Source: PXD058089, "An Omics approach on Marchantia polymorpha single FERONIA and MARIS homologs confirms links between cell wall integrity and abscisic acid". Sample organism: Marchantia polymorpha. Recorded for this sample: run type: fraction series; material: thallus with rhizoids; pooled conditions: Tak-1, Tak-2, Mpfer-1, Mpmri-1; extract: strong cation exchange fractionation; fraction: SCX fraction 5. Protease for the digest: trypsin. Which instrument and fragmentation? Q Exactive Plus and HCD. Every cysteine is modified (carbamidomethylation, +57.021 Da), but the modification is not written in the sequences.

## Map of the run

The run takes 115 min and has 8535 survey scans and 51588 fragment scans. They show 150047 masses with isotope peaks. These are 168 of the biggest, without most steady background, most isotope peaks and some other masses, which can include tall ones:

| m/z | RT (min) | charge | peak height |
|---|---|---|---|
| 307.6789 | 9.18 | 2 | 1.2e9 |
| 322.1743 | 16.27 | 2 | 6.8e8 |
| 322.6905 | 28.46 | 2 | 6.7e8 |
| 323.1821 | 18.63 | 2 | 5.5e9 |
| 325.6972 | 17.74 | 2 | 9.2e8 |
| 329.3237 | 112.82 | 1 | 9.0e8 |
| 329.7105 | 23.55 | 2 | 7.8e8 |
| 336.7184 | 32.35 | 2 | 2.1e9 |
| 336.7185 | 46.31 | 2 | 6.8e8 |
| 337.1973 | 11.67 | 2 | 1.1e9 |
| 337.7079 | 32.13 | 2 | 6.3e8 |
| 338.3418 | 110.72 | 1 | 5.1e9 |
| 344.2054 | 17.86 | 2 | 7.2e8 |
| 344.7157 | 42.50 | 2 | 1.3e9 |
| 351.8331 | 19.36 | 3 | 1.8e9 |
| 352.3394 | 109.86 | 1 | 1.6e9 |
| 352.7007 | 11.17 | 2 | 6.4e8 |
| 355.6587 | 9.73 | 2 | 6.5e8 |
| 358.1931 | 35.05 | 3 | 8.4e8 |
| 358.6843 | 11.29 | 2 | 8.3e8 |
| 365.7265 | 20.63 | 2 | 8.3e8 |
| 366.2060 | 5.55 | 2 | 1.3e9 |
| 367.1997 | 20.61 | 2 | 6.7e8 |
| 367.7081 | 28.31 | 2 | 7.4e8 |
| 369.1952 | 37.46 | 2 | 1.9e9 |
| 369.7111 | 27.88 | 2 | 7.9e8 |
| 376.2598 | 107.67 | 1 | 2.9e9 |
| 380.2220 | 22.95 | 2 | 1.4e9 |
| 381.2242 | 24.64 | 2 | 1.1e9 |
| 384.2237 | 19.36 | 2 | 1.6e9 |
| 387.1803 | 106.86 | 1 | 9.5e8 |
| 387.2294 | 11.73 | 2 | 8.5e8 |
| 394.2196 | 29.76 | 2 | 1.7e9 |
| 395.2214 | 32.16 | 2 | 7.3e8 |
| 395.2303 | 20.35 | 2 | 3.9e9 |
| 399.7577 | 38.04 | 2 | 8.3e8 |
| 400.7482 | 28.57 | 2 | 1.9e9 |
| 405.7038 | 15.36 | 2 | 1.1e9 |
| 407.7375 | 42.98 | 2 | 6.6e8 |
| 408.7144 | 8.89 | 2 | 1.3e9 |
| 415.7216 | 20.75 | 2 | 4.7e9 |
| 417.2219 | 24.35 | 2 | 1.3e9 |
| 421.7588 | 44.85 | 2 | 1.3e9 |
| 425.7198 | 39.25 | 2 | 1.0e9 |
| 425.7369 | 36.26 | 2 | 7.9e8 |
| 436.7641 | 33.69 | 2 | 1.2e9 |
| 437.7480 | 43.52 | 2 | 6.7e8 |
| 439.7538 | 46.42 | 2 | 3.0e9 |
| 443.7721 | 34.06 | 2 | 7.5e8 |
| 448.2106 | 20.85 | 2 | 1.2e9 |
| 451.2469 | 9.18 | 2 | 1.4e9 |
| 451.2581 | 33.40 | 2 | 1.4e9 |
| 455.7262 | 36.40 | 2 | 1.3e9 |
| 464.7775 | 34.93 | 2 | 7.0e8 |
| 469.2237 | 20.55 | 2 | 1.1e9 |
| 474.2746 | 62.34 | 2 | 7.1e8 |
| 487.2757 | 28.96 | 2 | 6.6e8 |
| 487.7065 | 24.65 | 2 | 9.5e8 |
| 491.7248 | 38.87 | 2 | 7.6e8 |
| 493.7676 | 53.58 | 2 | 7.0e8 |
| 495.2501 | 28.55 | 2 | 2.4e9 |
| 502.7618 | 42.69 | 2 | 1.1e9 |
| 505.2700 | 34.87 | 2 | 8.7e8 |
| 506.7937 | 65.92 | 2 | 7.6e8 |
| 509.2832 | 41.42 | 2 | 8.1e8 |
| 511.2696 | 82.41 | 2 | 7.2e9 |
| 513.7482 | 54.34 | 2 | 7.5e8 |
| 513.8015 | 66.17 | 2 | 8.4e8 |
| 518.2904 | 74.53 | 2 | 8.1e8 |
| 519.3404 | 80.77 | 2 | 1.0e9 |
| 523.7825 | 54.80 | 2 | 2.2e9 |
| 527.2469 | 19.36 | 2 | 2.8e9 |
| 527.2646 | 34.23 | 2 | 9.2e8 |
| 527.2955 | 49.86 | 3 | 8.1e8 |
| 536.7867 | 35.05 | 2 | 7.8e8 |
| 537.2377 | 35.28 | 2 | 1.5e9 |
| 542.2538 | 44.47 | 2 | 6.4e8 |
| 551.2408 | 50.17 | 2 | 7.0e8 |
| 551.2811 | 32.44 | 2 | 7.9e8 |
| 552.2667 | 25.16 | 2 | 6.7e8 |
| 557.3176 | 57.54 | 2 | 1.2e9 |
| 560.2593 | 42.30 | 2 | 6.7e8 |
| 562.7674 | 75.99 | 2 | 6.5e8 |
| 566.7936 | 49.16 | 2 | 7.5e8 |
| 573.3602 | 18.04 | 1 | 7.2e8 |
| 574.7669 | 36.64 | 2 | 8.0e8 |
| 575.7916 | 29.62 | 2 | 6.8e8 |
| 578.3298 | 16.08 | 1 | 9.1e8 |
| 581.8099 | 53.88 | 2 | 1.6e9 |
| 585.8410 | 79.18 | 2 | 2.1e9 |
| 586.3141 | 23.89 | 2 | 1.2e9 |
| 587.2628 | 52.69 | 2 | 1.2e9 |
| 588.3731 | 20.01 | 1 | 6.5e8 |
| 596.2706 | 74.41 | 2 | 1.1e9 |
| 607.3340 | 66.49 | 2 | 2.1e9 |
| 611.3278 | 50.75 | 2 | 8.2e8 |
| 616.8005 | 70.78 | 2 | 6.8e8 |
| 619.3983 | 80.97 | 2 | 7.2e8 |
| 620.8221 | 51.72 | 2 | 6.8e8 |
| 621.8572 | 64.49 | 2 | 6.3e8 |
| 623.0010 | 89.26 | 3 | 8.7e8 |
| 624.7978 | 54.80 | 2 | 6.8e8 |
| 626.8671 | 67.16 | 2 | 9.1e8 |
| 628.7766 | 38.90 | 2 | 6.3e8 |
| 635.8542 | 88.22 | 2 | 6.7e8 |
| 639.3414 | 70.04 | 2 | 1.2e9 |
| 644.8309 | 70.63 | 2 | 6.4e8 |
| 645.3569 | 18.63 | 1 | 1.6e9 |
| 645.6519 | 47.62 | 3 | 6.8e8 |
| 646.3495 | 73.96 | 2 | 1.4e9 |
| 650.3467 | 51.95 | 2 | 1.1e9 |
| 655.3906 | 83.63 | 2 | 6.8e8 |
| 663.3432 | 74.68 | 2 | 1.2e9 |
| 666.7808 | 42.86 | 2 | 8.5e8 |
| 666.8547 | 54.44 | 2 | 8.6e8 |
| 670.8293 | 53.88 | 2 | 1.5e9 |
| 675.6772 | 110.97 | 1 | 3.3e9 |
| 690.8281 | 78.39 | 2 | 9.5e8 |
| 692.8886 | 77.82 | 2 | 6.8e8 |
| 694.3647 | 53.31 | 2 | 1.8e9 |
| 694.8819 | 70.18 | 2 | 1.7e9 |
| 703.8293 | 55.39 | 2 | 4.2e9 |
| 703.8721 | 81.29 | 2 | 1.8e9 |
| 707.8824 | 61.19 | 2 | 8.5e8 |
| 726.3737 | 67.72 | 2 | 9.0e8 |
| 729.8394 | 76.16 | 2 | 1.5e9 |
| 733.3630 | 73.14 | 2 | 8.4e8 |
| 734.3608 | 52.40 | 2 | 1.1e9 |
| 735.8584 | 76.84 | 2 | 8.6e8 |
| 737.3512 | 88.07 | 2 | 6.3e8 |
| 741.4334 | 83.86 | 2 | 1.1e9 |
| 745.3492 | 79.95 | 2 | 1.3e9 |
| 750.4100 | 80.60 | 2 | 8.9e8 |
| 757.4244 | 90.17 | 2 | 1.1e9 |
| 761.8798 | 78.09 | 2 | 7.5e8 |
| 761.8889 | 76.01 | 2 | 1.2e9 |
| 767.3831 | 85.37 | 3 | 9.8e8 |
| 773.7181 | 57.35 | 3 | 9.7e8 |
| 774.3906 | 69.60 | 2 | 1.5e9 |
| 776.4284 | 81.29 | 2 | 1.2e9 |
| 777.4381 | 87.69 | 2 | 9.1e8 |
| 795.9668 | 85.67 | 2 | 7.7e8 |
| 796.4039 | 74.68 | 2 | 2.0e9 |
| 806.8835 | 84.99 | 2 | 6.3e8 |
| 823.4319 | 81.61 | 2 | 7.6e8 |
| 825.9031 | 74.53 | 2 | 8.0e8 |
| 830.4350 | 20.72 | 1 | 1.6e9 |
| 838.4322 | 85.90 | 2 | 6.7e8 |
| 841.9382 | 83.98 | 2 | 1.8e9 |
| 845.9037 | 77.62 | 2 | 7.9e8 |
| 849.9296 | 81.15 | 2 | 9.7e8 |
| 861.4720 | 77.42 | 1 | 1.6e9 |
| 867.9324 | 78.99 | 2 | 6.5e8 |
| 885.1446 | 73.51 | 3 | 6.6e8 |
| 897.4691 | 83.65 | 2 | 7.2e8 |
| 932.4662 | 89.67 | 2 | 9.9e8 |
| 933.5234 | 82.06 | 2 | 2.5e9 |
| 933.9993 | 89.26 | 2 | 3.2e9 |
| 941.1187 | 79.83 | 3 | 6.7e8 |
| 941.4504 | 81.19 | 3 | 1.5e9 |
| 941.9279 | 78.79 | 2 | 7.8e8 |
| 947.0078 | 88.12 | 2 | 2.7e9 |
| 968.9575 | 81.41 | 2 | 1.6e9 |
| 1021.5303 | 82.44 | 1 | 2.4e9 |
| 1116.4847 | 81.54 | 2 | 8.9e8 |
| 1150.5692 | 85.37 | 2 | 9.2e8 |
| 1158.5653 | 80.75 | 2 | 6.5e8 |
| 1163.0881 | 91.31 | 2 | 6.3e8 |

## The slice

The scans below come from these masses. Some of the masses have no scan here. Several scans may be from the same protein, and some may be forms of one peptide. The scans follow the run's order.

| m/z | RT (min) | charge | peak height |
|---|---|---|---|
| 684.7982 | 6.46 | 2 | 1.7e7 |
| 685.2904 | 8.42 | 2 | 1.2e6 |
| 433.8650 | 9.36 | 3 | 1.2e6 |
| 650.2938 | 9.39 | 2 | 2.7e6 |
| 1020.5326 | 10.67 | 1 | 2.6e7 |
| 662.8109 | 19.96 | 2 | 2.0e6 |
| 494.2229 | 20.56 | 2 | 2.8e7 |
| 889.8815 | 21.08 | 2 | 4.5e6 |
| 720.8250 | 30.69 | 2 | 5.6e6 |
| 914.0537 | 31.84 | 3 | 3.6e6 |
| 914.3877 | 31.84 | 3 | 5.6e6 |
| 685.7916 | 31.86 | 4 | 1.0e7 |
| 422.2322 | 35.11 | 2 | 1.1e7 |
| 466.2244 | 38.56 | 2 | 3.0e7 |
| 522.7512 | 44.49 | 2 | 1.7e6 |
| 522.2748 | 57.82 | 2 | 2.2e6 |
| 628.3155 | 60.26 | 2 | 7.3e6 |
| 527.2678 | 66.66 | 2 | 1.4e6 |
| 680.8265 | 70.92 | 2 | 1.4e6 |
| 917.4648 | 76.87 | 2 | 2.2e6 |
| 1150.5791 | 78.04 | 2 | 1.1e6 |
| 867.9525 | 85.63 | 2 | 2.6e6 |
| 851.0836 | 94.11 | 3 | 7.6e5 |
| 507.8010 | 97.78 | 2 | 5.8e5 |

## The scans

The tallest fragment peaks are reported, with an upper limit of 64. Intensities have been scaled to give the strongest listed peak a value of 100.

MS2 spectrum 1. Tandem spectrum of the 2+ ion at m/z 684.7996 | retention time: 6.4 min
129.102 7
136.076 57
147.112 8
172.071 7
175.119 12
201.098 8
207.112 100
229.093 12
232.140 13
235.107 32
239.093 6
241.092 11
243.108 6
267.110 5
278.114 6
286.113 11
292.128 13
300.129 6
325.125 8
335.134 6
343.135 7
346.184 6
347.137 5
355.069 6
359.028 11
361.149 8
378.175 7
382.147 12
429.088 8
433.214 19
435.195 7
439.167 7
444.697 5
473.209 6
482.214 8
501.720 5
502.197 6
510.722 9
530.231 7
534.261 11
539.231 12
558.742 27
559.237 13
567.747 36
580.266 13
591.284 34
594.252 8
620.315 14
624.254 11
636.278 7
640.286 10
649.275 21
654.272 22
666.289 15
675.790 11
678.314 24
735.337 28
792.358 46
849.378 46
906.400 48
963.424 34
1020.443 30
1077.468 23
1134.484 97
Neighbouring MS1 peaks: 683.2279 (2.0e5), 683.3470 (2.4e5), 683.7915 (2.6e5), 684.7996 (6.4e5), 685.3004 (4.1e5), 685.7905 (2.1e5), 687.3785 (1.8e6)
Candidate: AYGGGGGGGGSGTSNGR
Certainty: 99%
Other candidates: none in contention
From: RRM domain-containing protein (AXG93_291s1190, A0A176VFW3)
Identified fragments: 136.076 -> immonium Y, 172.071 -> int(NG), 175.119 -> y1, 207.112 -> a2, 229.093 -> int(GGGG), 232.140 -> y2, 235.107 -> b2, 278.114 -> int(YGG), 292.128 -> b3, 335.134 -> int(YGGG), 346.184 -> y3, 433.214 -> y4, 444.697 -> y11-H2O 2+, 473.209 -> y12-H2O 2+, 482.214 -> y12 2+, 501.720 -> y13-H2O 2+, 510.722 -> y13 2+, 530.231 -> y14-H2O 2+, 534.261 -> y5, 539.231 -> y14 2+, 558.742 -> y15-H2O 2+, 567.747 -> y15 2+, 591.284 -> y6, 649.275 -> y16 2+, 675.790 -> prec-H2O 2+, 678.314 -> y7, 735.337 -> y8, 792.358 -> y9, 849.378 -> y10, 906.400 -> y11, 963.424 -> y12, 1020.443 -> y13, 1077.468 -> y14, 1134.484 -> y15

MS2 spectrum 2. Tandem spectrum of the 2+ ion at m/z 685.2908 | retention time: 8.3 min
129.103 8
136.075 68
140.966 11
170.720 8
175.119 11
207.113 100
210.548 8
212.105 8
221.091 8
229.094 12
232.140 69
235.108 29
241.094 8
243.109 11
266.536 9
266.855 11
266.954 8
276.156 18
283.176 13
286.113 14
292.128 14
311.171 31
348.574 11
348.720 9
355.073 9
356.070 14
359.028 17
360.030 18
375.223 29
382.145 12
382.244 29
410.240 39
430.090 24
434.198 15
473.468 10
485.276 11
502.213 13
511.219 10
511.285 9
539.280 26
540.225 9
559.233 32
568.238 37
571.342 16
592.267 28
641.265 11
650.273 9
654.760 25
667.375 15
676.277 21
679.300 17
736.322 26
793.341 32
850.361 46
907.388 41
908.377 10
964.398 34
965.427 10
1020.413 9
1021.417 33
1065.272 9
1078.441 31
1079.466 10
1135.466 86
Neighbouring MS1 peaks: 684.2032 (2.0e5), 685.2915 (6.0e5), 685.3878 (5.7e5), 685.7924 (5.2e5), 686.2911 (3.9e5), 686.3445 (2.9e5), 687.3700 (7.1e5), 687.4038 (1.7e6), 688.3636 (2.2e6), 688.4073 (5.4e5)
Against scan 1, this peptide measures about 0.98 Da heavier. The peaks in common include that scan's b2, b3, y1 and y2. Shifted by that mass: that scan's y4 to 434.198, y6 to 592.267, y7 to 679.300, y8 to 736.322, y9 to 793.341.
Candidate: AYGGGGGGGGSGTSN(+0.98)GR
Certainty: 99%
Other candidates: none in contention
From: RRM domain-containing protein (AXG93_291s1190, A0A176VFW3)
Identified fragments: 136.075 -> immonium Y, 175.119 -> y1, 207.113 -> a2, 221.091 -> int(YG), 229.094 -> int(GGGG), 232.140 -> y2, 235.108 -> b2, 292.128 -> b3, 434.198 -> y4, 511.219 -> y13 2+, 559.233 -> b8-H2O, 568.238 -> y15 2+, 592.267 -> y6, 641.265 -> y16-NH3 2+, 676.277 -> prec-H2O 2+, 679.300 -> y7, 736.322 -> y8, 793.341 -> y9, 850.361 -> y10, 907.388 -> y11, 964.398 -> y12, 1021.417 -> y13, 1078.441 -> y14, 1135.466 -> y15

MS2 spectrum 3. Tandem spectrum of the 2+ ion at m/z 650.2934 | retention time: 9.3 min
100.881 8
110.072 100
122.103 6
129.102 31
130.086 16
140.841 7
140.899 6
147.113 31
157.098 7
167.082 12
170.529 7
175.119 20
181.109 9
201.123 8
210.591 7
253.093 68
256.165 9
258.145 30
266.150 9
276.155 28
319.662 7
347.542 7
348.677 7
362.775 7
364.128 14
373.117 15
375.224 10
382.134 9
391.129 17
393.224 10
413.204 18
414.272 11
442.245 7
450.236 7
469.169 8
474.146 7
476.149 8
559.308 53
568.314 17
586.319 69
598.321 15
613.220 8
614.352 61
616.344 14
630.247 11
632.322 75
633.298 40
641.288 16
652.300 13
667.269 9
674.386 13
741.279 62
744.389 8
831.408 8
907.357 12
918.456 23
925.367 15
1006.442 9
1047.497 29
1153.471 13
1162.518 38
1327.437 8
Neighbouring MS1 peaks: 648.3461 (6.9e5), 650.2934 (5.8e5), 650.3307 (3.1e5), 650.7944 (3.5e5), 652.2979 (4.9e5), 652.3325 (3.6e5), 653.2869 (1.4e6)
Candidate: HDESSGQPSVEK
Certainty: 99%
Other candidates: none in contention
From: RRM domain-containing protein (AXG93_424s1030, A0A176WBG2)
Identified fragments: 110.072 -> immonium H, 129.102 -> y1-H2O, 130.086 -> y1-NH3, 147.113 -> y1, 253.093 -> b2, 258.145 -> y2-H2O, 276.155 -> y2, 364.128 -> b3-H2O, 375.224 -> y3, 382.134 -> b3, 413.204 -> int(PSVE), 469.169 -> b4, 559.308 -> y5, 613.220 -> b6, 641.288 -> prec-H2O 2+, 741.279 -> b7, 744.389 -> y7, 907.357 -> b9-H2O, 918.456 -> y9, 925.367 -> b9, 1047.497 -> y10, 1153.471 -> b11, 1162.518 -> y11

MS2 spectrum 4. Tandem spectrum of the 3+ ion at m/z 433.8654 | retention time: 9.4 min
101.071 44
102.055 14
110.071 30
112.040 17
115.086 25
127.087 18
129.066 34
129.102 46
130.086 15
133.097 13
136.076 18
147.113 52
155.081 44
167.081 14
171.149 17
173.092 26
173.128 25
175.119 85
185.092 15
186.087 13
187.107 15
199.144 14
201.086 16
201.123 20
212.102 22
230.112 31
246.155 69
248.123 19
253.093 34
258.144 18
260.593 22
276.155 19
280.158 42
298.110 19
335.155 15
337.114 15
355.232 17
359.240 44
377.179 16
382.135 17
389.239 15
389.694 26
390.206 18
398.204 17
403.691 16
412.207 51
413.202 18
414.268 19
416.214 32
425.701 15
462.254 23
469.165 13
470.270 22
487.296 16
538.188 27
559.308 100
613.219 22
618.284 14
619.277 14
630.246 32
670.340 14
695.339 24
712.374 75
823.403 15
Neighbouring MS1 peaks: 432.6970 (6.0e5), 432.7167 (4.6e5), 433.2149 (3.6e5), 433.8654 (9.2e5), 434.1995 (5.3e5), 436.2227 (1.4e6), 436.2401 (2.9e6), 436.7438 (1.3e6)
The same neutral mass as scan 3, in a different charge state and at about the same time. Recurring here: scan 3's b2, b3, b4, b6, y1, y2 and y5.
Candidate: HDESSGQPSVEK
Certainty: 99%
Other candidates: none in contention
From: RRM domain-containing protein (AXG93_424s1030, A0A176WBG2)
Identified fragments: 101.071 -> immonium Q, 102.055 -> immonium E, 110.071 -> immonium H, 129.102 -> y1-H2O, 130.086 -> y1-NH3, 147.113 -> y1, 253.093 -> b2, 258.144 -> y2-H2O, 276.155 -> y2, 280.158 -> y5 2+, 298.110 -> b6-H2O 2+, 382.135 -> b3, 413.202 -> int(PSVE), 416.214 -> y8 2+, 462.254 -> y4, 469.165 -> b4, 538.188 -> b5-H2O, 559.308 -> y5, 613.219 -> b6, 670.340 -> y6-NH3

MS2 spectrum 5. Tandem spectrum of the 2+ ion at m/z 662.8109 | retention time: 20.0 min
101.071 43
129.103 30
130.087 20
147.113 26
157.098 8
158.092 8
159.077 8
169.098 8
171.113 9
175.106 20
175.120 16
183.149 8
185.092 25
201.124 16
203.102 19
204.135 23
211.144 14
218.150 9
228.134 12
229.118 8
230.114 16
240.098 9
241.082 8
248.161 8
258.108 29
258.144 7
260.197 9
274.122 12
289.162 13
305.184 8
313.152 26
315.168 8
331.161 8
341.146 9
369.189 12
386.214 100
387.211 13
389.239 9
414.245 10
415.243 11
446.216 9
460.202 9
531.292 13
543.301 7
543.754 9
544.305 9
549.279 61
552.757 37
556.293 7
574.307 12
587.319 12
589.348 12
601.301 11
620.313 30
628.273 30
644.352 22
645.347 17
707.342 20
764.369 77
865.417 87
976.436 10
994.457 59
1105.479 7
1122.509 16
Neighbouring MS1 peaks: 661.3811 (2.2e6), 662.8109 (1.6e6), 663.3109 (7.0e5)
Candidate: TTQETGSAYPGGR
Certainty: 99%
Other candidates: none in contention
From: RRM domain-containing protein (AXG93_291s1190, A0A176VFW3)
Identified fragments: 101.071 -> immonium Q, 158.092 -> y1-NH3, 159.077 -> int(TG), 175.106 -> a2, 175.120 -> y1, 185.092 -> b2-H2O, 203.102 -> b2, 230.114 -> int(TQ), 240.098 -> int(QE-H2O), 258.108 -> int(QE), 289.162 -> y3, 313.152 -> b3-H2O, 331.161 -> b3, 369.189 -> y4-NH3, 386.214 -> y4, 460.202 -> b4, 549.279 -> y5, 552.757 -> y11-H2O 2+, 620.313 -> y6, 707.342 -> y7, 764.369 -> y8, 865.417 -> y9, 976.436 -> y10-H2O, 994.457 -> y10, 1105.479 -> y11-NH3, 1122.509 -> y11

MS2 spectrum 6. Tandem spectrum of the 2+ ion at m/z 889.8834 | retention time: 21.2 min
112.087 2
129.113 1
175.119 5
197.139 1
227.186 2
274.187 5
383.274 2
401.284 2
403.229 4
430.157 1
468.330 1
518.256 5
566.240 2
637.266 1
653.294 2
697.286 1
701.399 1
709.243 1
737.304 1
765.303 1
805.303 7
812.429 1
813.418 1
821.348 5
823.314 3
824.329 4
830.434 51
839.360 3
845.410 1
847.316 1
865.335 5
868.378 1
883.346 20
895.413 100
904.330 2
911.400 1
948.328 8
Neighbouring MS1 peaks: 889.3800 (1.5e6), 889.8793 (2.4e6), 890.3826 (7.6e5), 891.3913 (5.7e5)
Candidate: not identified

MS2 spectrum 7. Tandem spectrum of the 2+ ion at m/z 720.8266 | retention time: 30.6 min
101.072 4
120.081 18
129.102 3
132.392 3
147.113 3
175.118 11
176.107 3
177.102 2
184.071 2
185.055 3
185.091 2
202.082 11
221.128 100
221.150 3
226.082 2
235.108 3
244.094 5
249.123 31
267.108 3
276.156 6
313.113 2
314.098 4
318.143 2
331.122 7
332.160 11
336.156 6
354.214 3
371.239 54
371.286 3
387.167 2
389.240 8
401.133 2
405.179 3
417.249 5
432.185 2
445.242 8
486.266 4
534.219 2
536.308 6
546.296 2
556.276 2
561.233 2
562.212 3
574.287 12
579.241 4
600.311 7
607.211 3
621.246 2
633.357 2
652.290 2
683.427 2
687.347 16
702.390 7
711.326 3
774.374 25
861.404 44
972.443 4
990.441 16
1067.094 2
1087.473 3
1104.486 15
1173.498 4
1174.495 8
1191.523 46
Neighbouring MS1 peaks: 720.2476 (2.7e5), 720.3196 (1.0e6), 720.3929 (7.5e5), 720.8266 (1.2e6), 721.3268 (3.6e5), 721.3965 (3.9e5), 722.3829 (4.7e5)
Candidate: TFSNESSSNDPVR via the M+1 peak
Certainty: 99%
Other candidates: none in contention
From: TFIIB-type domain-containing protein (AXG93_2782s1150, A0A176WSE5)
Identified fragments: 120.081 -> immonium F, 175.118 -> y1, 184.071 -> int(SN-H2O), 202.082 -> int(SN), 221.128 -> a2, 226.082 -> int(NE-H2O), 235.108 -> int(FS), 244.094 -> int(NE), 249.123 -> b2, 313.113 -> int(SNE-H2O), 318.143 -> b3-H2O, 331.122 -> int(SNE), 336.156 -> b3, 354.214 -> y3-NH3, 371.239 -> y3, 432.185 -> b4-H2O, 486.266 -> y4, 561.233 -> b5-H2O, 562.212 -> b5-NH3, 579.241 -> b5, 600.311 -> y5, 687.347 -> y6, 711.326 -> prec-H2O 2+, 774.374 -> y7, 861.404 -> y8, 972.443 -> y9-H2O, 990.441 -> y9, 1087.473 -> y10-NH3, 1104.486 -> y10, 1173.498 -> y11-H2O, 1174.495 -> y11-NH3, 1191.523 -> y11

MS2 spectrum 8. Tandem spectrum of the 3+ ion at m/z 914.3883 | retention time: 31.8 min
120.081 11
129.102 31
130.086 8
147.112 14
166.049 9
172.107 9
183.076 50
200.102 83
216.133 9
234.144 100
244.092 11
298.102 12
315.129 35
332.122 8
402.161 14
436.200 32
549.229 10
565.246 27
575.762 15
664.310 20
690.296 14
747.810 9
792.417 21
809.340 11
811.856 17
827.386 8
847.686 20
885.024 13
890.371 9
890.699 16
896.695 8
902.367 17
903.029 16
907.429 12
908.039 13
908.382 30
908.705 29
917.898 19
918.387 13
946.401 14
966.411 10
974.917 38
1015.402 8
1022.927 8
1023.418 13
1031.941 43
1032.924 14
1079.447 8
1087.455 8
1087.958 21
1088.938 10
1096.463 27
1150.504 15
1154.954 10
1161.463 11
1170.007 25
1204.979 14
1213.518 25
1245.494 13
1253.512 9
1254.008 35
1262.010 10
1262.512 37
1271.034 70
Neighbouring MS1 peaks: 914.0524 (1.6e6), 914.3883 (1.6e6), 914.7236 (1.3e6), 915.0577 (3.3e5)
Candidate: AQDSFENGGPDKDNDNEDKVESDSK via the M+1 peak
Certainty: 99%
Other candidates: none in contention
From: RRM domain-containing protein (AXG93_291s1190, A0A176VFW3)
Identified fragments: 120.081 -> immonium F, 129.102 -> y1-H2O, 130.086 -> y1-NH3, 147.112 -> y1, 172.107 -> a2, 183.076 -> b2-NH3, 200.102 -> b2, 216.133 -> y2-H2O, 234.144 -> y2, 244.092 -> int(QD), 298.102 -> b3-NH3, 315.129 -> b3, 402.161 -> b4, 436.200 -> y4, 549.229 -> b5, 565.246 -> y5, 575.762 -> y10 2+, 664.310 -> y6, 690.296 -> y12 2+, 747.810 -> y13 2+, 792.417 -> y7, 809.340 -> y22 3+, 811.856 -> y14 2+, 847.686 -> y23 3+, 890.371 -> y24 3+, 890.699 -> y24 3+ isotope, 907.429 -> y8, 908.039 -> prec-H2O 3+, 908.382 -> prec-NH3 3+, 917.898 -> y16 2+, 946.401 -> y17 2+, 966.411 -> y18-NH3 2+, 974.917 -> y18 2+, 1022.927 -> y19-H2O 2+, 1023.418 -> y19-NH3 2+, 1031.941 -> y19 2+, 1079.447 -> b20-H2O 2+, 1087.455 -> y20-H2O 2+, 1087.958 -> y20-NH3 2+, 1096.463 -> y20 2+, 1150.504 -> y10, 1170.007 -> y21 2+, 1204.979 -> y22-NH3 2+, 1213.518 -> y22 2+, 1245.494 -> b23-NH3 2+, 1254.008 -> b23 2+, 1262.010 -> y23-H2O 2+, 1262.512 -> y23-NH3 2+, 1271.034 -> y23 2+

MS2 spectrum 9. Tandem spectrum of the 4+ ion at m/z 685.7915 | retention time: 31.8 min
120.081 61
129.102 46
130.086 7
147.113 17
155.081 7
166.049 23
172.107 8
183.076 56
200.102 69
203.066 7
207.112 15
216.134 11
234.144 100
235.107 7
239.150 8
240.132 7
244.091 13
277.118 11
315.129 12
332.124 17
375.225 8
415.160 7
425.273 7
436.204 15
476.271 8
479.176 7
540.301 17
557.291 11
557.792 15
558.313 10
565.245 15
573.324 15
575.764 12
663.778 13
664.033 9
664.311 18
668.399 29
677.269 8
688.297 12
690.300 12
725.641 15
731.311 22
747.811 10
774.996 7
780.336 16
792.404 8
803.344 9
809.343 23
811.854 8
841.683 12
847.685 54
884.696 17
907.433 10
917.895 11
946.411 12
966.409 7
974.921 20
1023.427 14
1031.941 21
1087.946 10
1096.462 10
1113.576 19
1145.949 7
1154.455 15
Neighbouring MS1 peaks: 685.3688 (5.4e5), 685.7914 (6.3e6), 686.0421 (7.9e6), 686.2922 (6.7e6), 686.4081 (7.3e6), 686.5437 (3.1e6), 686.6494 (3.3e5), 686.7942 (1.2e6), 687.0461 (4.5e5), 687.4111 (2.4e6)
Candidate: AQDSFENGGPDKDNDNEDKVESDSK
Certainty: 99%
Other candidates: none in contention
From: RRM domain-containing protein (AXG93_291s1190, A0A176VFW3)
Identified fragments: 120.081 -> immonium F, 129.102 -> y1-H2O, 130.086 -> y1-NH3, 147.113 -> y1, 155.081 -> int(GP), 172.107 -> a2, 183.076 -> b2-NH3, 200.102 -> b2, 203.066 -> int(DS), 207.112 -> int(SF-CO), 216.134 -> y2-H2O, 234.144 -> y2, 235.107 -> int(SF), 244.091 -> int(QD), 277.118 -> int(FE), 315.129 -> b3, 436.204 -> y4, 479.176 -> int(DSFE), 565.245 -> y5, 575.764 -> y10 2+, 664.311 -> y6, 688.297 -> y19 3+, 690.300 -> y12 2+, 731.311 -> y20 3+, 747.811 -> y13 2+, 780.336 -> y21 3+, 792.404 -> y7, 803.344 -> y14-NH3 2+, 809.343 -> y22 3+, 811.854 -> y14 2+, 847.685 -> y23 3+, 907.433 -> y8, 917.895 -> y16 2+, 946.411 -> y17 2+, 966.409 -> y18-NH3 2+, 974.921 -> y18 2+, 1023.427 -> y19-NH3 2+, 1031.941 -> y19 2+, 1087.946 -> y20-NH3 2+, 1096.462 -> y20 2+

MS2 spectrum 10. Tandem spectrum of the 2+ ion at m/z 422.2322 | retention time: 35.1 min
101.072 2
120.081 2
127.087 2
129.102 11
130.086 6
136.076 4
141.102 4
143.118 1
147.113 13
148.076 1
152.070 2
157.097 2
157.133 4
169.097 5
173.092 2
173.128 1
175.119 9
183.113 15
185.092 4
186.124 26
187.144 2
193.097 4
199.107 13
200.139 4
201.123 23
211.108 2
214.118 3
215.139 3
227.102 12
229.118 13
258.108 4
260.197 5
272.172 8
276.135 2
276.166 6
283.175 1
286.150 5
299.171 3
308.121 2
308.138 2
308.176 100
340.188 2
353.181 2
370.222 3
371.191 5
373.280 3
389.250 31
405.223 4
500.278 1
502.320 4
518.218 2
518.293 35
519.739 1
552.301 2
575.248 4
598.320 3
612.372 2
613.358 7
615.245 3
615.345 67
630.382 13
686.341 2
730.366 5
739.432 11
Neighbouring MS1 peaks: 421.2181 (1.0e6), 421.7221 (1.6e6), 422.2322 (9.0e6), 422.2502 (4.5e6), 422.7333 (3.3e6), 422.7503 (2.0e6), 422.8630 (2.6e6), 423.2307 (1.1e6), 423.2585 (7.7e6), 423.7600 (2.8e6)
Candidate: LDPELTR
Certainty: 99%
Other candidates: none in contention
From: AAA+ ATPase domain-containing protein (MARPO_0023s0143, A0A2R6XCK9)
Identified fragments: 175.119 -> y1, 187.144 -> int(LT-CO), 199.107 -> int(PE-CO), 201.123 -> a2, 211.108 -> b2-H2O, 215.139 -> int(LT), 227.102 -> int(PE), 229.118 -> b2, 276.166 -> y2, 299.171 -> y5-H2O 2+, 308.176 -> y5 2+, 340.188 -> int(PEL), 389.250 -> y3, 500.278 -> y4-H2O, 518.293 -> y4, 598.320 -> y5-NH3, 615.345 -> y5, 730.366 -> y6

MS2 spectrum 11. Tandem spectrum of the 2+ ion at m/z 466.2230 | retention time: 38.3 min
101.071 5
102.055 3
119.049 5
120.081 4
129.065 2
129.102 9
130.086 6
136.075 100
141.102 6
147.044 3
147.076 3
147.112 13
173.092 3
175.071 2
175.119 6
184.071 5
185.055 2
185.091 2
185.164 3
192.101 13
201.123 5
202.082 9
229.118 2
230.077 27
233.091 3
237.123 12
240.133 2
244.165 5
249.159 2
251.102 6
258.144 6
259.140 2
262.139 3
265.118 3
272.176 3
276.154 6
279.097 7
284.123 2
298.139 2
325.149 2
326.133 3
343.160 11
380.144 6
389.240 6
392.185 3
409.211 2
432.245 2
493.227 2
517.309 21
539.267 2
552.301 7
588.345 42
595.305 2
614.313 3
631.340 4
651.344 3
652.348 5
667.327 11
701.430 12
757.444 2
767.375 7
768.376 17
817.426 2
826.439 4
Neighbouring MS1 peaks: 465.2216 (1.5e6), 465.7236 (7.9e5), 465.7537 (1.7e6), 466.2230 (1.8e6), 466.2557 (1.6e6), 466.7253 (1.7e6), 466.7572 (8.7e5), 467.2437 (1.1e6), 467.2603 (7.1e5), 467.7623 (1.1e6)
Candidate: YTDYLEK
Certainty: 99%
Other candidates: none in contention
From: RRM domain-containing protein (AXG93_424s1030, A0A176WBG2)
Identified fragments: 102.055 -> immonium E, 129.102 -> y1-H2O, 130.086 -> y1-NH3, 136.075 -> immonium Y, 147.112 -> y1, 237.123 -> a2, 251.102 -> int(DY-CO), 258.144 -> y2-H2O, 265.118 -> b2, 276.154 -> y2, 279.097 -> int(DY), 380.144 -> b3, 389.240 -> y3, 493.227 -> int(TDYL), 552.301 -> y4, 667.327 -> y5, 768.376 -> y6

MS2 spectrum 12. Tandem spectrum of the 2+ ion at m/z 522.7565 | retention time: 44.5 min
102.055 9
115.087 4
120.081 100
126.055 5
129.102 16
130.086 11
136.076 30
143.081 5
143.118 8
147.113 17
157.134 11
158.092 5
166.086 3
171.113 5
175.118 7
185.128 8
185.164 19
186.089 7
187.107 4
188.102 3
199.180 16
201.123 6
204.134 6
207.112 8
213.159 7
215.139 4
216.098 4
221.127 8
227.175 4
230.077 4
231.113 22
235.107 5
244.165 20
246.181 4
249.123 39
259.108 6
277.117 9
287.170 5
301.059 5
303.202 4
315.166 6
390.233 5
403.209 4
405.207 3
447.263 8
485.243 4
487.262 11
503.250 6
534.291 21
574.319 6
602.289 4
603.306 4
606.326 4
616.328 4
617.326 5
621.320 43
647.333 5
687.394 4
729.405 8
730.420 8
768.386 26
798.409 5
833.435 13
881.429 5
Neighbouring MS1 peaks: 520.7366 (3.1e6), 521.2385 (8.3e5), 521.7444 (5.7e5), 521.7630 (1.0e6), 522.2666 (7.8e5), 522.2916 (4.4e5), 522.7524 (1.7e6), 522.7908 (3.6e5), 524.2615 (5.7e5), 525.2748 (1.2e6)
Candidate: EFFSSGSGVK
Certainty: 90%
Other candidates: none in contention
From: RRM domain-containing protein (AXG93_424s1030, A0A176WBG2)
Identified fragments: 102.055 -> a1, 120.081 -> immonium F, 129.102 -> y1-H2O, 130.086 -> y1-NH3, 147.113 -> y1, 207.112 -> int(FS-CO), 235.107 -> int(FS), 246.181 -> y2, 249.123 -> a2, 259.108 -> b2-H2O, 277.117 -> b2, 303.202 -> y3, 390.233 -> y4, 447.263 -> y5, 534.291 -> y6, 603.306 -> y7-H2O, 621.320 -> y7, 768.386 -> y8

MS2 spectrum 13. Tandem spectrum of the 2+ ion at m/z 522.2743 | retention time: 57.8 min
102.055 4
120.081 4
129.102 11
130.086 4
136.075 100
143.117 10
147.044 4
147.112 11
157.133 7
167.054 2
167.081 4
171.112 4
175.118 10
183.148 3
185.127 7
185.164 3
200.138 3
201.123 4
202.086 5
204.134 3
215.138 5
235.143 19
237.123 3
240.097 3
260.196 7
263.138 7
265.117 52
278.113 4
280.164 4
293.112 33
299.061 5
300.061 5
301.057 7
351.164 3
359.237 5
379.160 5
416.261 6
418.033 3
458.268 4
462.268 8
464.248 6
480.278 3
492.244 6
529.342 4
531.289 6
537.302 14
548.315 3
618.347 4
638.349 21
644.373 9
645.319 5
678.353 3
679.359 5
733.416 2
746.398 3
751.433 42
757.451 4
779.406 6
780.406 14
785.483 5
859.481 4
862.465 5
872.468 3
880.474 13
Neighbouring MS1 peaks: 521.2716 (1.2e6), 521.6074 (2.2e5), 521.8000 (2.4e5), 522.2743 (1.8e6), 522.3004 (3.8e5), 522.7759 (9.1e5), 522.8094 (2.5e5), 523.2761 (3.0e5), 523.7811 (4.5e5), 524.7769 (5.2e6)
Candidate: YELTGGYIK
Certainty: 99%
Other candidates: none in contention
From: AAA+ ATPase domain-containing protein (MARPO_0023s0143, A0A2R6XCK9)
Identified fragments: 102.055 -> immonium E, 129.102 -> y1-H2O, 130.086 -> y1-NH3, 136.075 -> immonium Y, 147.112 -> y1, 215.138 -> int(LT), 260.196 -> y2, 265.117 -> a2, 278.113 -> int(GGY), 293.112 -> b2, 379.160 -> int(TGGY), 462.268 -> y4-H2O, 480.278 -> y4, 537.302 -> y5, 638.349 -> y6, 733.416 -> y7-H2O, 751.433 -> y7, 862.465 -> y8-H2O, 880.474 -> y8

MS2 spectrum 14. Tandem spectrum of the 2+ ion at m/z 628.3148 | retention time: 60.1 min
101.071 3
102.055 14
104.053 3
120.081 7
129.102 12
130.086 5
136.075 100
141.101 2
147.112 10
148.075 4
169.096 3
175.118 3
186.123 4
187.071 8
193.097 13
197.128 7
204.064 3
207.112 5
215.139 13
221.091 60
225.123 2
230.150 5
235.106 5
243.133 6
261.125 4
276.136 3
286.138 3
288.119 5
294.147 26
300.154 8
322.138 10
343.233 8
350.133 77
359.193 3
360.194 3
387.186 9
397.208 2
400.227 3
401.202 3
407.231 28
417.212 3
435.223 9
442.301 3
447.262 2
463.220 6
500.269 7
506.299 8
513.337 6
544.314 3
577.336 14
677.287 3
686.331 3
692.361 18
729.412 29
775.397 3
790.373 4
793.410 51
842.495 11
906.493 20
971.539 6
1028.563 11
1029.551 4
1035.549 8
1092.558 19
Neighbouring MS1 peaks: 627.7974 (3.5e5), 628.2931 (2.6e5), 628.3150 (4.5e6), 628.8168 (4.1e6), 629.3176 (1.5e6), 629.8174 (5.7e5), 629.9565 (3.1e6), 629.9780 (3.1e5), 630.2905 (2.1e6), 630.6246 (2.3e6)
Candidate: YGEITDAVIM(+15.99)K
Certainty: 99%
Other candidates: none in contention
From: RRM domain-containing protein (AXG93_291s1190, A0A176VFW3)
Identified fragments: 102.055 -> immonium E, 104.053 -> immonium M, 129.102 -> y1-H2O, 130.086 -> y1-NH3, 136.075 -> immonium Y, 147.112 -> y1, 187.071 -> int(GE), 193.097 -> a2, 197.128 -> int(IT-H2O), 215.139 -> int(IT), 221.091 -> b2, 225.123 -> int(EI-H2O), 230.150 -> y2-CH4SO, 243.133 -> int(EI), 261.125 -> int(IM(+15.99)), 276.136 -> y2-H2O, 286.138 -> int(DAV), 288.119 -> int(TDA), 294.147 -> y2, 300.154 -> int(GEI), 322.138 -> a3, 343.233 -> y3-CH4SO, 350.133 -> b3, 360.194 -> int(VIM(+15.99)), 387.186 -> int(TDAV), 397.208 -> y7 2+, 401.202 -> int(GEIT), 407.231 -> y3, 435.223 -> a4, 442.301 -> y4-CH4SO, 463.220 -> b4, 506.299 -> y4, 513.337 -> y5-CH4SO, 577.336 -> y5, 692.361 -> y6, 729.412 -> y7-CH4SO, 775.397 -> y7-H2O, 793.410 -> y7, 842.495 -> y8-CH4SO, 906.493 -> y8, 971.539 -> y9-CH4SO, 1028.563 -> y10-CH4SO, 1092.558 -> y10

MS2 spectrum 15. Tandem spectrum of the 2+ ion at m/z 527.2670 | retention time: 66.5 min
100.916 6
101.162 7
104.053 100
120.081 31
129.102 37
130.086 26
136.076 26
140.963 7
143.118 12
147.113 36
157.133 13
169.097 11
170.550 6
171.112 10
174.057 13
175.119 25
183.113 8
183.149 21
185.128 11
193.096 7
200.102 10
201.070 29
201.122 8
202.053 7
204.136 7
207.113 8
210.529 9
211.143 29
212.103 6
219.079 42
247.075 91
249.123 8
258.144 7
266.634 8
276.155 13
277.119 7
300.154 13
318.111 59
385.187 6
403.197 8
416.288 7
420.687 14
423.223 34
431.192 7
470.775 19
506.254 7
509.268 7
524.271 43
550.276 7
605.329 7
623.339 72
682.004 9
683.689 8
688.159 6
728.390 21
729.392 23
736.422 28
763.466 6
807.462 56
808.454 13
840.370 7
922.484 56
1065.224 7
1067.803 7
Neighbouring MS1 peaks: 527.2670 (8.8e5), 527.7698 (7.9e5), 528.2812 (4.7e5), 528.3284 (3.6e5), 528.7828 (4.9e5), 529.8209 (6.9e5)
Candidate: MDAIVTFEK
Certainty: 99%
Other candidates: none in contention
From: AAA+ ATPase domain-containing protein (MARPO_0023s0143, A0A2R6XCK9)
Identified fragments: 104.053 -> immonium M, 120.081 -> immonium F, 129.102 -> y1-H2O, 130.086 -> y1-NH3, 147.113 -> y1, 157.133 -> int(AI-CO), 183.113 -> int(VT-H2O), 185.128 -> int(AI), 201.122 -> int(VT), 219.079 -> a2, 247.075 -> b2, 249.123 -> int(TF), 258.144 -> y2-H2O, 276.155 -> y2, 277.119 -> int(FE), 300.154 -> int(DAI), 318.111 -> b3, 403.197 -> a4, 423.223 -> y3, 431.192 -> b4, 524.271 -> y4, 605.329 -> y5-H2O, 623.339 -> y5, 736.422 -> y6, 807.462 -> y7, 922.484 -> y8

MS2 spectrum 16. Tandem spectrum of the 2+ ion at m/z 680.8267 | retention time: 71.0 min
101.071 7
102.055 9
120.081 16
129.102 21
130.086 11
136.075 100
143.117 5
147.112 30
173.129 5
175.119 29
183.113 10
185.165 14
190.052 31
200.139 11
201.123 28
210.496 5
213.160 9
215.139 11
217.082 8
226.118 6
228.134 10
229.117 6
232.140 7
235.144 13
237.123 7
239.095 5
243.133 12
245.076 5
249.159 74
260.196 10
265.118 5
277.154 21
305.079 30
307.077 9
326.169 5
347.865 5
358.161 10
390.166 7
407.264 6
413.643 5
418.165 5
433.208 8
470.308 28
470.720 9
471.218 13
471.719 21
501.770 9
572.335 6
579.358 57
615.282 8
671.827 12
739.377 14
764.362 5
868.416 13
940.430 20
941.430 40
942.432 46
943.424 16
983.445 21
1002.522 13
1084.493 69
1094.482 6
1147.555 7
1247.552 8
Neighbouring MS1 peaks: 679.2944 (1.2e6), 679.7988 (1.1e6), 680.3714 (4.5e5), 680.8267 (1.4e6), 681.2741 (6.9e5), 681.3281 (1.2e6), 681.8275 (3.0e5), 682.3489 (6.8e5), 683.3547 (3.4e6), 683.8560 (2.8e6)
Candidate: LYTDECTAFLK
Certainty: 99%
Other candidates: none in contention
From: RRM domain-containing protein (AXG93_424s1030, A0A176WBG2)
Identified fragments: 102.055 -> immonium E, 120.081 -> immonium F, 129.102 -> y1-H2O, 130.086 -> y1-NH3, 136.075 -> immonium Y, 147.112 -> y1, 217.082 -> int(TD), 237.123 -> int(YT-CO), 245.076 -> int(DE), 249.159 -> a2, 260.196 -> y2, 265.118 -> int(YT), 277.154 -> b2, 407.264 -> y3, 615.282 -> y10-H2O 2+, 739.377 -> y6, 868.416 -> y7, 983.445 -> y8, 1084.493 -> y9, 1247.552 -> y10

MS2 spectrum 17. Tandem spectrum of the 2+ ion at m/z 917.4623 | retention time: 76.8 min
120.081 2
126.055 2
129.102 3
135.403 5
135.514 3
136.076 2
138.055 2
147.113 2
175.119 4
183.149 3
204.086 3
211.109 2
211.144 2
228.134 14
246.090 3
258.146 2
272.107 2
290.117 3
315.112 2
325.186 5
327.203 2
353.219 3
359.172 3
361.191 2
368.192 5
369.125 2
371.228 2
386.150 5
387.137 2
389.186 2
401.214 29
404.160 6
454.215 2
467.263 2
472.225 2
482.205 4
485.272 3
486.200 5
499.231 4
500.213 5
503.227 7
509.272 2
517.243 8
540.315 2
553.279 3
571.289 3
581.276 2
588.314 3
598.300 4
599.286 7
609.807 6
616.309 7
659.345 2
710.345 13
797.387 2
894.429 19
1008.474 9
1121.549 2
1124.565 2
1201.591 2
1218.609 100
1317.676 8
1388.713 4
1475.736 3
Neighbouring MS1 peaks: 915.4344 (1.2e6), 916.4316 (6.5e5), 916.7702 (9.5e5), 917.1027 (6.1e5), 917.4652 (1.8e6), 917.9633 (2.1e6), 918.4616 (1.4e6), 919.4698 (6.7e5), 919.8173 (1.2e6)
Candidate: LNMSAVPINPSPPDPER
Certainty: 99%
Other candidates: none in contention
From: AAA+ ATPase domain-containing protein (MARPO_0023s0143, A0A2R6XCK9)
Identified fragments: 175.119 -> y1, 183.149 -> int(PI-CO), 211.109 -> b2-NH3, 211.144 -> int(PI), 228.134 -> b2, 246.090 -> int(NM), 258.146 -> int(SAV), 272.107 -> int(MSA-H2O), 290.117 -> int(MSA), 325.186 -> int(PIN), 359.172 -> b3, 389.186 -> int(MSAV), 401.214 -> y3, 404.160 -> int(NMSA), 499.231 -> b5-H2O, 500.213 -> b5-NH3, 509.272 -> int(PINPS), 517.243 -> b5, 588.314 -> a6, 598.300 -> b6-H2O, 599.286 -> b6-NH3, 609.807 -> y11 2+, 616.309 -> b6, 659.345 -> y12 2+, 710.345 -> y6, 894.429 -> y8, 1008.474 -> y9, 1121.549 -> y10, 1124.565 -> b11, 1201.591 -> y11-NH3, 1218.609 -> y11, 1317.676 -> y12, 1388.713 -> y13, 1475.736 -> y14

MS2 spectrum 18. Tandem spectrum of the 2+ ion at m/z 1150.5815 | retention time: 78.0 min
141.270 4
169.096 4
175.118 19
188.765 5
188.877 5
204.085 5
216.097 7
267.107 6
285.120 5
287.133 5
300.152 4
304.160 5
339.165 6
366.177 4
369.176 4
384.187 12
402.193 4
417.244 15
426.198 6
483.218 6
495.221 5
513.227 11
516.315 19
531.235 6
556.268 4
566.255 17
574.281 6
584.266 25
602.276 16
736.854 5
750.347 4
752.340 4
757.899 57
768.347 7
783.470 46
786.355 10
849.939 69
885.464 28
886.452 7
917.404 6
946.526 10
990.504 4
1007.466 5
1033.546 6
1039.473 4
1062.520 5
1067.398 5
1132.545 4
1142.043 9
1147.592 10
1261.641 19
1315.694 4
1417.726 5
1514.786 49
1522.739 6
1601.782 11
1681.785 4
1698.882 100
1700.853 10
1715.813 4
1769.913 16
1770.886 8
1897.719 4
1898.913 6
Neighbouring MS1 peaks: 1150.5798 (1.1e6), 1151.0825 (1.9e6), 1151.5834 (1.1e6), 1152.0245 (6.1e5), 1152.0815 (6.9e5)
Candidate: GGTSVEAPSPGVNNSYPAVVLER
Certainty: 99%
Other candidates: none in contention
From: AAA+ ATPase domain-containing protein (MARPO_0023s0143, A0A2R6XCK9)
Identified fragments: 169.096 -> int(AP), 175.118 -> y1, 216.097 -> b3, 285.120 -> b4-H2O, 287.133 -> y2-NH3, 300.152 -> int(VEA), 304.160 -> y2, 339.165 -> int(PSPG), 384.187 -> b5-H2O, 402.193 -> b5, 417.244 -> y3, 513.227 -> b6-H2O, 516.315 -> y4, 531.235 -> b6, 574.281 -> a7, 584.266 -> b7-H2O, 602.276 -> b7, 757.899 -> y14 2+, 768.347 -> b9-H2O, 783.470 -> y7, 786.355 -> b9, 849.939 -> y16 2+, 885.464 -> y17 2+, 946.526 -> y8, 990.504 -> y19-H2O 2+, 1147.592 -> y10, 1261.641 -> y11, 1417.726 -> y13, 1514.786 -> y14, 1698.882 -> y16, 1769.913 -> y17

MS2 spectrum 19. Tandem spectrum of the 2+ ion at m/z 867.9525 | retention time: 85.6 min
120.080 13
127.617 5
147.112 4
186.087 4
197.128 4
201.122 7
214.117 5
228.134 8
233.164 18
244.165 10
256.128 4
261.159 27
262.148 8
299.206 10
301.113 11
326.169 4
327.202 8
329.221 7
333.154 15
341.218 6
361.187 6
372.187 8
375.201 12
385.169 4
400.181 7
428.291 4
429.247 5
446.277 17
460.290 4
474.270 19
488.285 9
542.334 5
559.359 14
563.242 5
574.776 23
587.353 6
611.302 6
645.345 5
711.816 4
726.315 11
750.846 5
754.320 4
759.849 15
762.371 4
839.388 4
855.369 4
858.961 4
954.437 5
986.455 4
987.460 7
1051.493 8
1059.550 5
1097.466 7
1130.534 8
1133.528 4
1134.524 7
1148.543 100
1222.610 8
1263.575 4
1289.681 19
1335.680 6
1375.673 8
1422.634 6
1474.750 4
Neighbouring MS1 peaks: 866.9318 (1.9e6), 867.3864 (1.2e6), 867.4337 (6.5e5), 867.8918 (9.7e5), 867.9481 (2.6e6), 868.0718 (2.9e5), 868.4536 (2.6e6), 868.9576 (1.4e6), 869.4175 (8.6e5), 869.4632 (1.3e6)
Candidate: IFVGGIPPSITDDEFK
Certainty: 99%
Other candidates: none in contention
From: RRM domain-containing protein (AXG93_291s1190, A0A176VFW3)
Identified fragments: 120.080 -> immonium F, 147.112 -> y1, 201.122 -> int(SI), 214.117 -> int(VGG), 228.134 -> int(GGI), 233.164 -> a2, 261.159 -> b2, 327.202 -> int(VGGI), 361.187 -> int(FVGG), 446.277 -> a5, 474.270 -> b5, 559.359 -> a6, 574.776 -> y10 2+, 587.353 -> b6, 611.302 -> int(PPSITD), 754.320 -> y6, 954.437 -> y8, 1051.493 -> y9, 1130.534 -> y10-H2O, 1148.543 -> y10, 1375.673 -> y13, 1474.750 -> y14

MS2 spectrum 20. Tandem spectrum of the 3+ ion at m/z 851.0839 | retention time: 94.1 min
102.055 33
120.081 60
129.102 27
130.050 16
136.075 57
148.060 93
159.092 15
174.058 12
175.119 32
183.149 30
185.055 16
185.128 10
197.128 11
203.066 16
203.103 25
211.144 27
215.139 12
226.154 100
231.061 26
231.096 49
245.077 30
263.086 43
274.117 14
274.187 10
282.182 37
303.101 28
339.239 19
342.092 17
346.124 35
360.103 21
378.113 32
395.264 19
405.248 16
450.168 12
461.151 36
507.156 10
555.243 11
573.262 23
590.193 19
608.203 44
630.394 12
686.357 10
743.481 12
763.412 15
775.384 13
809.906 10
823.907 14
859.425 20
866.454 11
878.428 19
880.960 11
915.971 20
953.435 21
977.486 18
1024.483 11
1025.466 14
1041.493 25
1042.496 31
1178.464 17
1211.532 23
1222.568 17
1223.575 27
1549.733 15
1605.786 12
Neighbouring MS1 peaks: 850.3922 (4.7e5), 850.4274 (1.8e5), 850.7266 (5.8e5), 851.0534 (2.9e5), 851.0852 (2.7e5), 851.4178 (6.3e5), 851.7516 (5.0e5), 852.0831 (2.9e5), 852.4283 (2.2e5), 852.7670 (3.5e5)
Candidate: LPKPPPIWGFDN(+0.98)GEPLAITEDDE
Certainty: 90%
Other candidates: none in contention
From: 50S ribosomal protein 6, chloroplastic (Mp_4g21280, A0AAF6BC92)
Identified fragments: 102.055 -> immonium E, 120.081 -> immonium F, 130.050 -> y1-H2O, 148.060 -> y1, 159.092 -> immonium W, 183.149 -> a2, 211.144 -> b2, 245.077 -> y2-H2O, 263.086 -> y2, 282.182 -> int(PLA), 339.239 -> b3, 346.124 -> int(TED), 360.103 -> y3-H2O, 378.113 -> y3, 395.264 -> int(PLAI), 405.248 -> int(PPPI), 461.151 -> int(TEDD), 507.156 -> y4, 590.193 -> y5-H2O, 608.203 -> y5, 630.394 -> b6, 743.481 -> b7, 775.384 -> b14 2+, 823.907 -> b15 2+, 915.971 -> b17 2+

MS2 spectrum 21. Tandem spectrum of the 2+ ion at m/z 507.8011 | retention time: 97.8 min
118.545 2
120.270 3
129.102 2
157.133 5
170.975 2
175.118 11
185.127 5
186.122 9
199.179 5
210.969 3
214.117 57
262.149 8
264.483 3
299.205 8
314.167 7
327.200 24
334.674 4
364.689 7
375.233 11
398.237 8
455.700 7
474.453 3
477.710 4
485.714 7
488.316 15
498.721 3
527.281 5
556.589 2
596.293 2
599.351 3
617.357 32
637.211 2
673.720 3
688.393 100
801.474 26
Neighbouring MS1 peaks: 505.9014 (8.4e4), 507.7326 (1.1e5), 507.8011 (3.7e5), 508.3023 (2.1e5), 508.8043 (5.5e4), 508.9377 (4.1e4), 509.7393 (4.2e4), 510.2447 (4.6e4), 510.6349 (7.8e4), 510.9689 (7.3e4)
Candidate: VAGVAEVTIR
Certainty: 90%
Other candidates: none in contention
From: TFIIB-type domain-containing protein (AXG93_2782s1150, A0A176WSE5)
Identified fragments: 175.118 -> y1, 299.205 -> a4, 327.200 -> b4, 398.237 -> b5, 488.316 -> y4, 527.281 -> b6, 599.351 -> y5-H2O, 617.357 -> y5, 688.393 -> y6

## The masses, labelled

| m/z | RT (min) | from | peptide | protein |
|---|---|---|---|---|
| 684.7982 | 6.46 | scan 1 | AYGGGGGGGGSGTSNGR | RRM domain-containing protein (A0A176VFW3) |
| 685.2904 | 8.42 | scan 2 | AYGGGGGGGGSGTSN(+0.98)GR | RRM domain-containing protein (A0A176VFW3) |
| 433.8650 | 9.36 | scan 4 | HDESSGQPSVEK | RRM domain-containing protein (A0A176WBG2) |
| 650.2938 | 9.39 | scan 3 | HDESSGQPSVEK | RRM domain-containing protein (A0A176WBG2) |
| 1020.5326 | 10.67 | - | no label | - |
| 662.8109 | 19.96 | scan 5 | TTQETGSAYPGGR | RRM domain-containing protein (A0A176VFW3) |
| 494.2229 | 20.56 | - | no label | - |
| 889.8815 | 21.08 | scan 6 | no label | - |
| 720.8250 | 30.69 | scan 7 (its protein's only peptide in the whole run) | TFSNESSSNDPVR via the M+1 peak | TFIIB-type domain-containing protein (A0A176WSE5) (rests on one peptide) |
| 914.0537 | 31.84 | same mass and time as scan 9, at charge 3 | AQDSFENGGPDKDNDNEDKVESDSK | RRM domain-containing protein (A0A176VFW3) |
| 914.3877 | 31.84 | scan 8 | AQDSFENGGPDKDNDNEDKVESDSK via the M+1 peak | RRM domain-containing protein (A0A176VFW3) |
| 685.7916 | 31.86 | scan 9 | AQDSFENGGPDKDNDNEDKVESDSK | RRM domain-containing protein (A0A176VFW3) |
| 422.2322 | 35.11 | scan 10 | LDPELTR | AAA+ ATPase domain-containing protein (A0A2R6XCK9) |
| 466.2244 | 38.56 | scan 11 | YTDYLEK | RRM domain-containing protein (A0A176WBG2) |
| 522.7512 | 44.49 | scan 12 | EFFSSGSGVK | RRM domain-containing protein (A0A176WBG2) |
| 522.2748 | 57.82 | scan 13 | YELTGGYIK | AAA+ ATPase domain-containing protein (A0A2R6XCK9) |
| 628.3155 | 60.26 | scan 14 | YGEITDAVIM(+15.99)K | RRM domain-containing protein (A0A176VFW3) |
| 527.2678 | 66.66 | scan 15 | MDAIVTFEK | AAA+ ATPase domain-containing protein (A0A2R6XCK9) |
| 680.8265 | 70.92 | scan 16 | LYTDECTAFLK | RRM domain-containing protein (A0A176WBG2) |
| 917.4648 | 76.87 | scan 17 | LNMSAVPINPSPPDPER | AAA+ ATPase domain-containing protein (A0A2R6XCK9) |
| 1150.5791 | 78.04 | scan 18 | GGTSVEAPSPGVNNSYPAVVLER | AAA+ ATPase domain-containing protein (A0A2R6XCK9) |
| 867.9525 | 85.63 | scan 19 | IFVGGIPPSITDDEFK | RRM domain-containing protein (A0A176VFW3) |
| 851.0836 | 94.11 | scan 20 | LPKPPPIWGFDN(+0.98)GEPLAITEDDE | 50S ribosomal protein 6, chloroplastic (A0AAF6BC92) |
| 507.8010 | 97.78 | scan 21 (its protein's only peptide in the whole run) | VAGVAEVTIR | TFIIB-type domain-containing protein (A0A176WSE5) (rests on one peptide) |

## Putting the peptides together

- Scans 1, 2, 5, 8, 9, 14 and 19: 5 peptides of RRM domain-containing protein (AXG93_291s1190, A0A176VFW3). These scans cover residues 38-62, 114-124, 182-197, 261-273 and 421-437 of its 444 residues.
- Scans 3, 4, 11, 12 and 16: 4 peptides of RRM domain-containing protein (AXG93_424s1030, A0A176WBG2). These scans cover residues 162-173, 345-351, 680-690 and 703-712 of its 862 residues.
- Scans 7 and 21: 2 peptides of TFIIB-type domain-containing protein (AXG93_2782s1150, A0A176WSE5). These scans cover residues 46-58 and 272-281 of its 311 residues.
- Scans 10, 13, 15, 17 and 18: 5 peptides of AAA+ ATPase domain-containing protein (MARPO_0023s0143, A0A2R6XCK9). These scans cover residues 2-41, 834-842, 907-915 and 1054-1060 of its 1160 residues.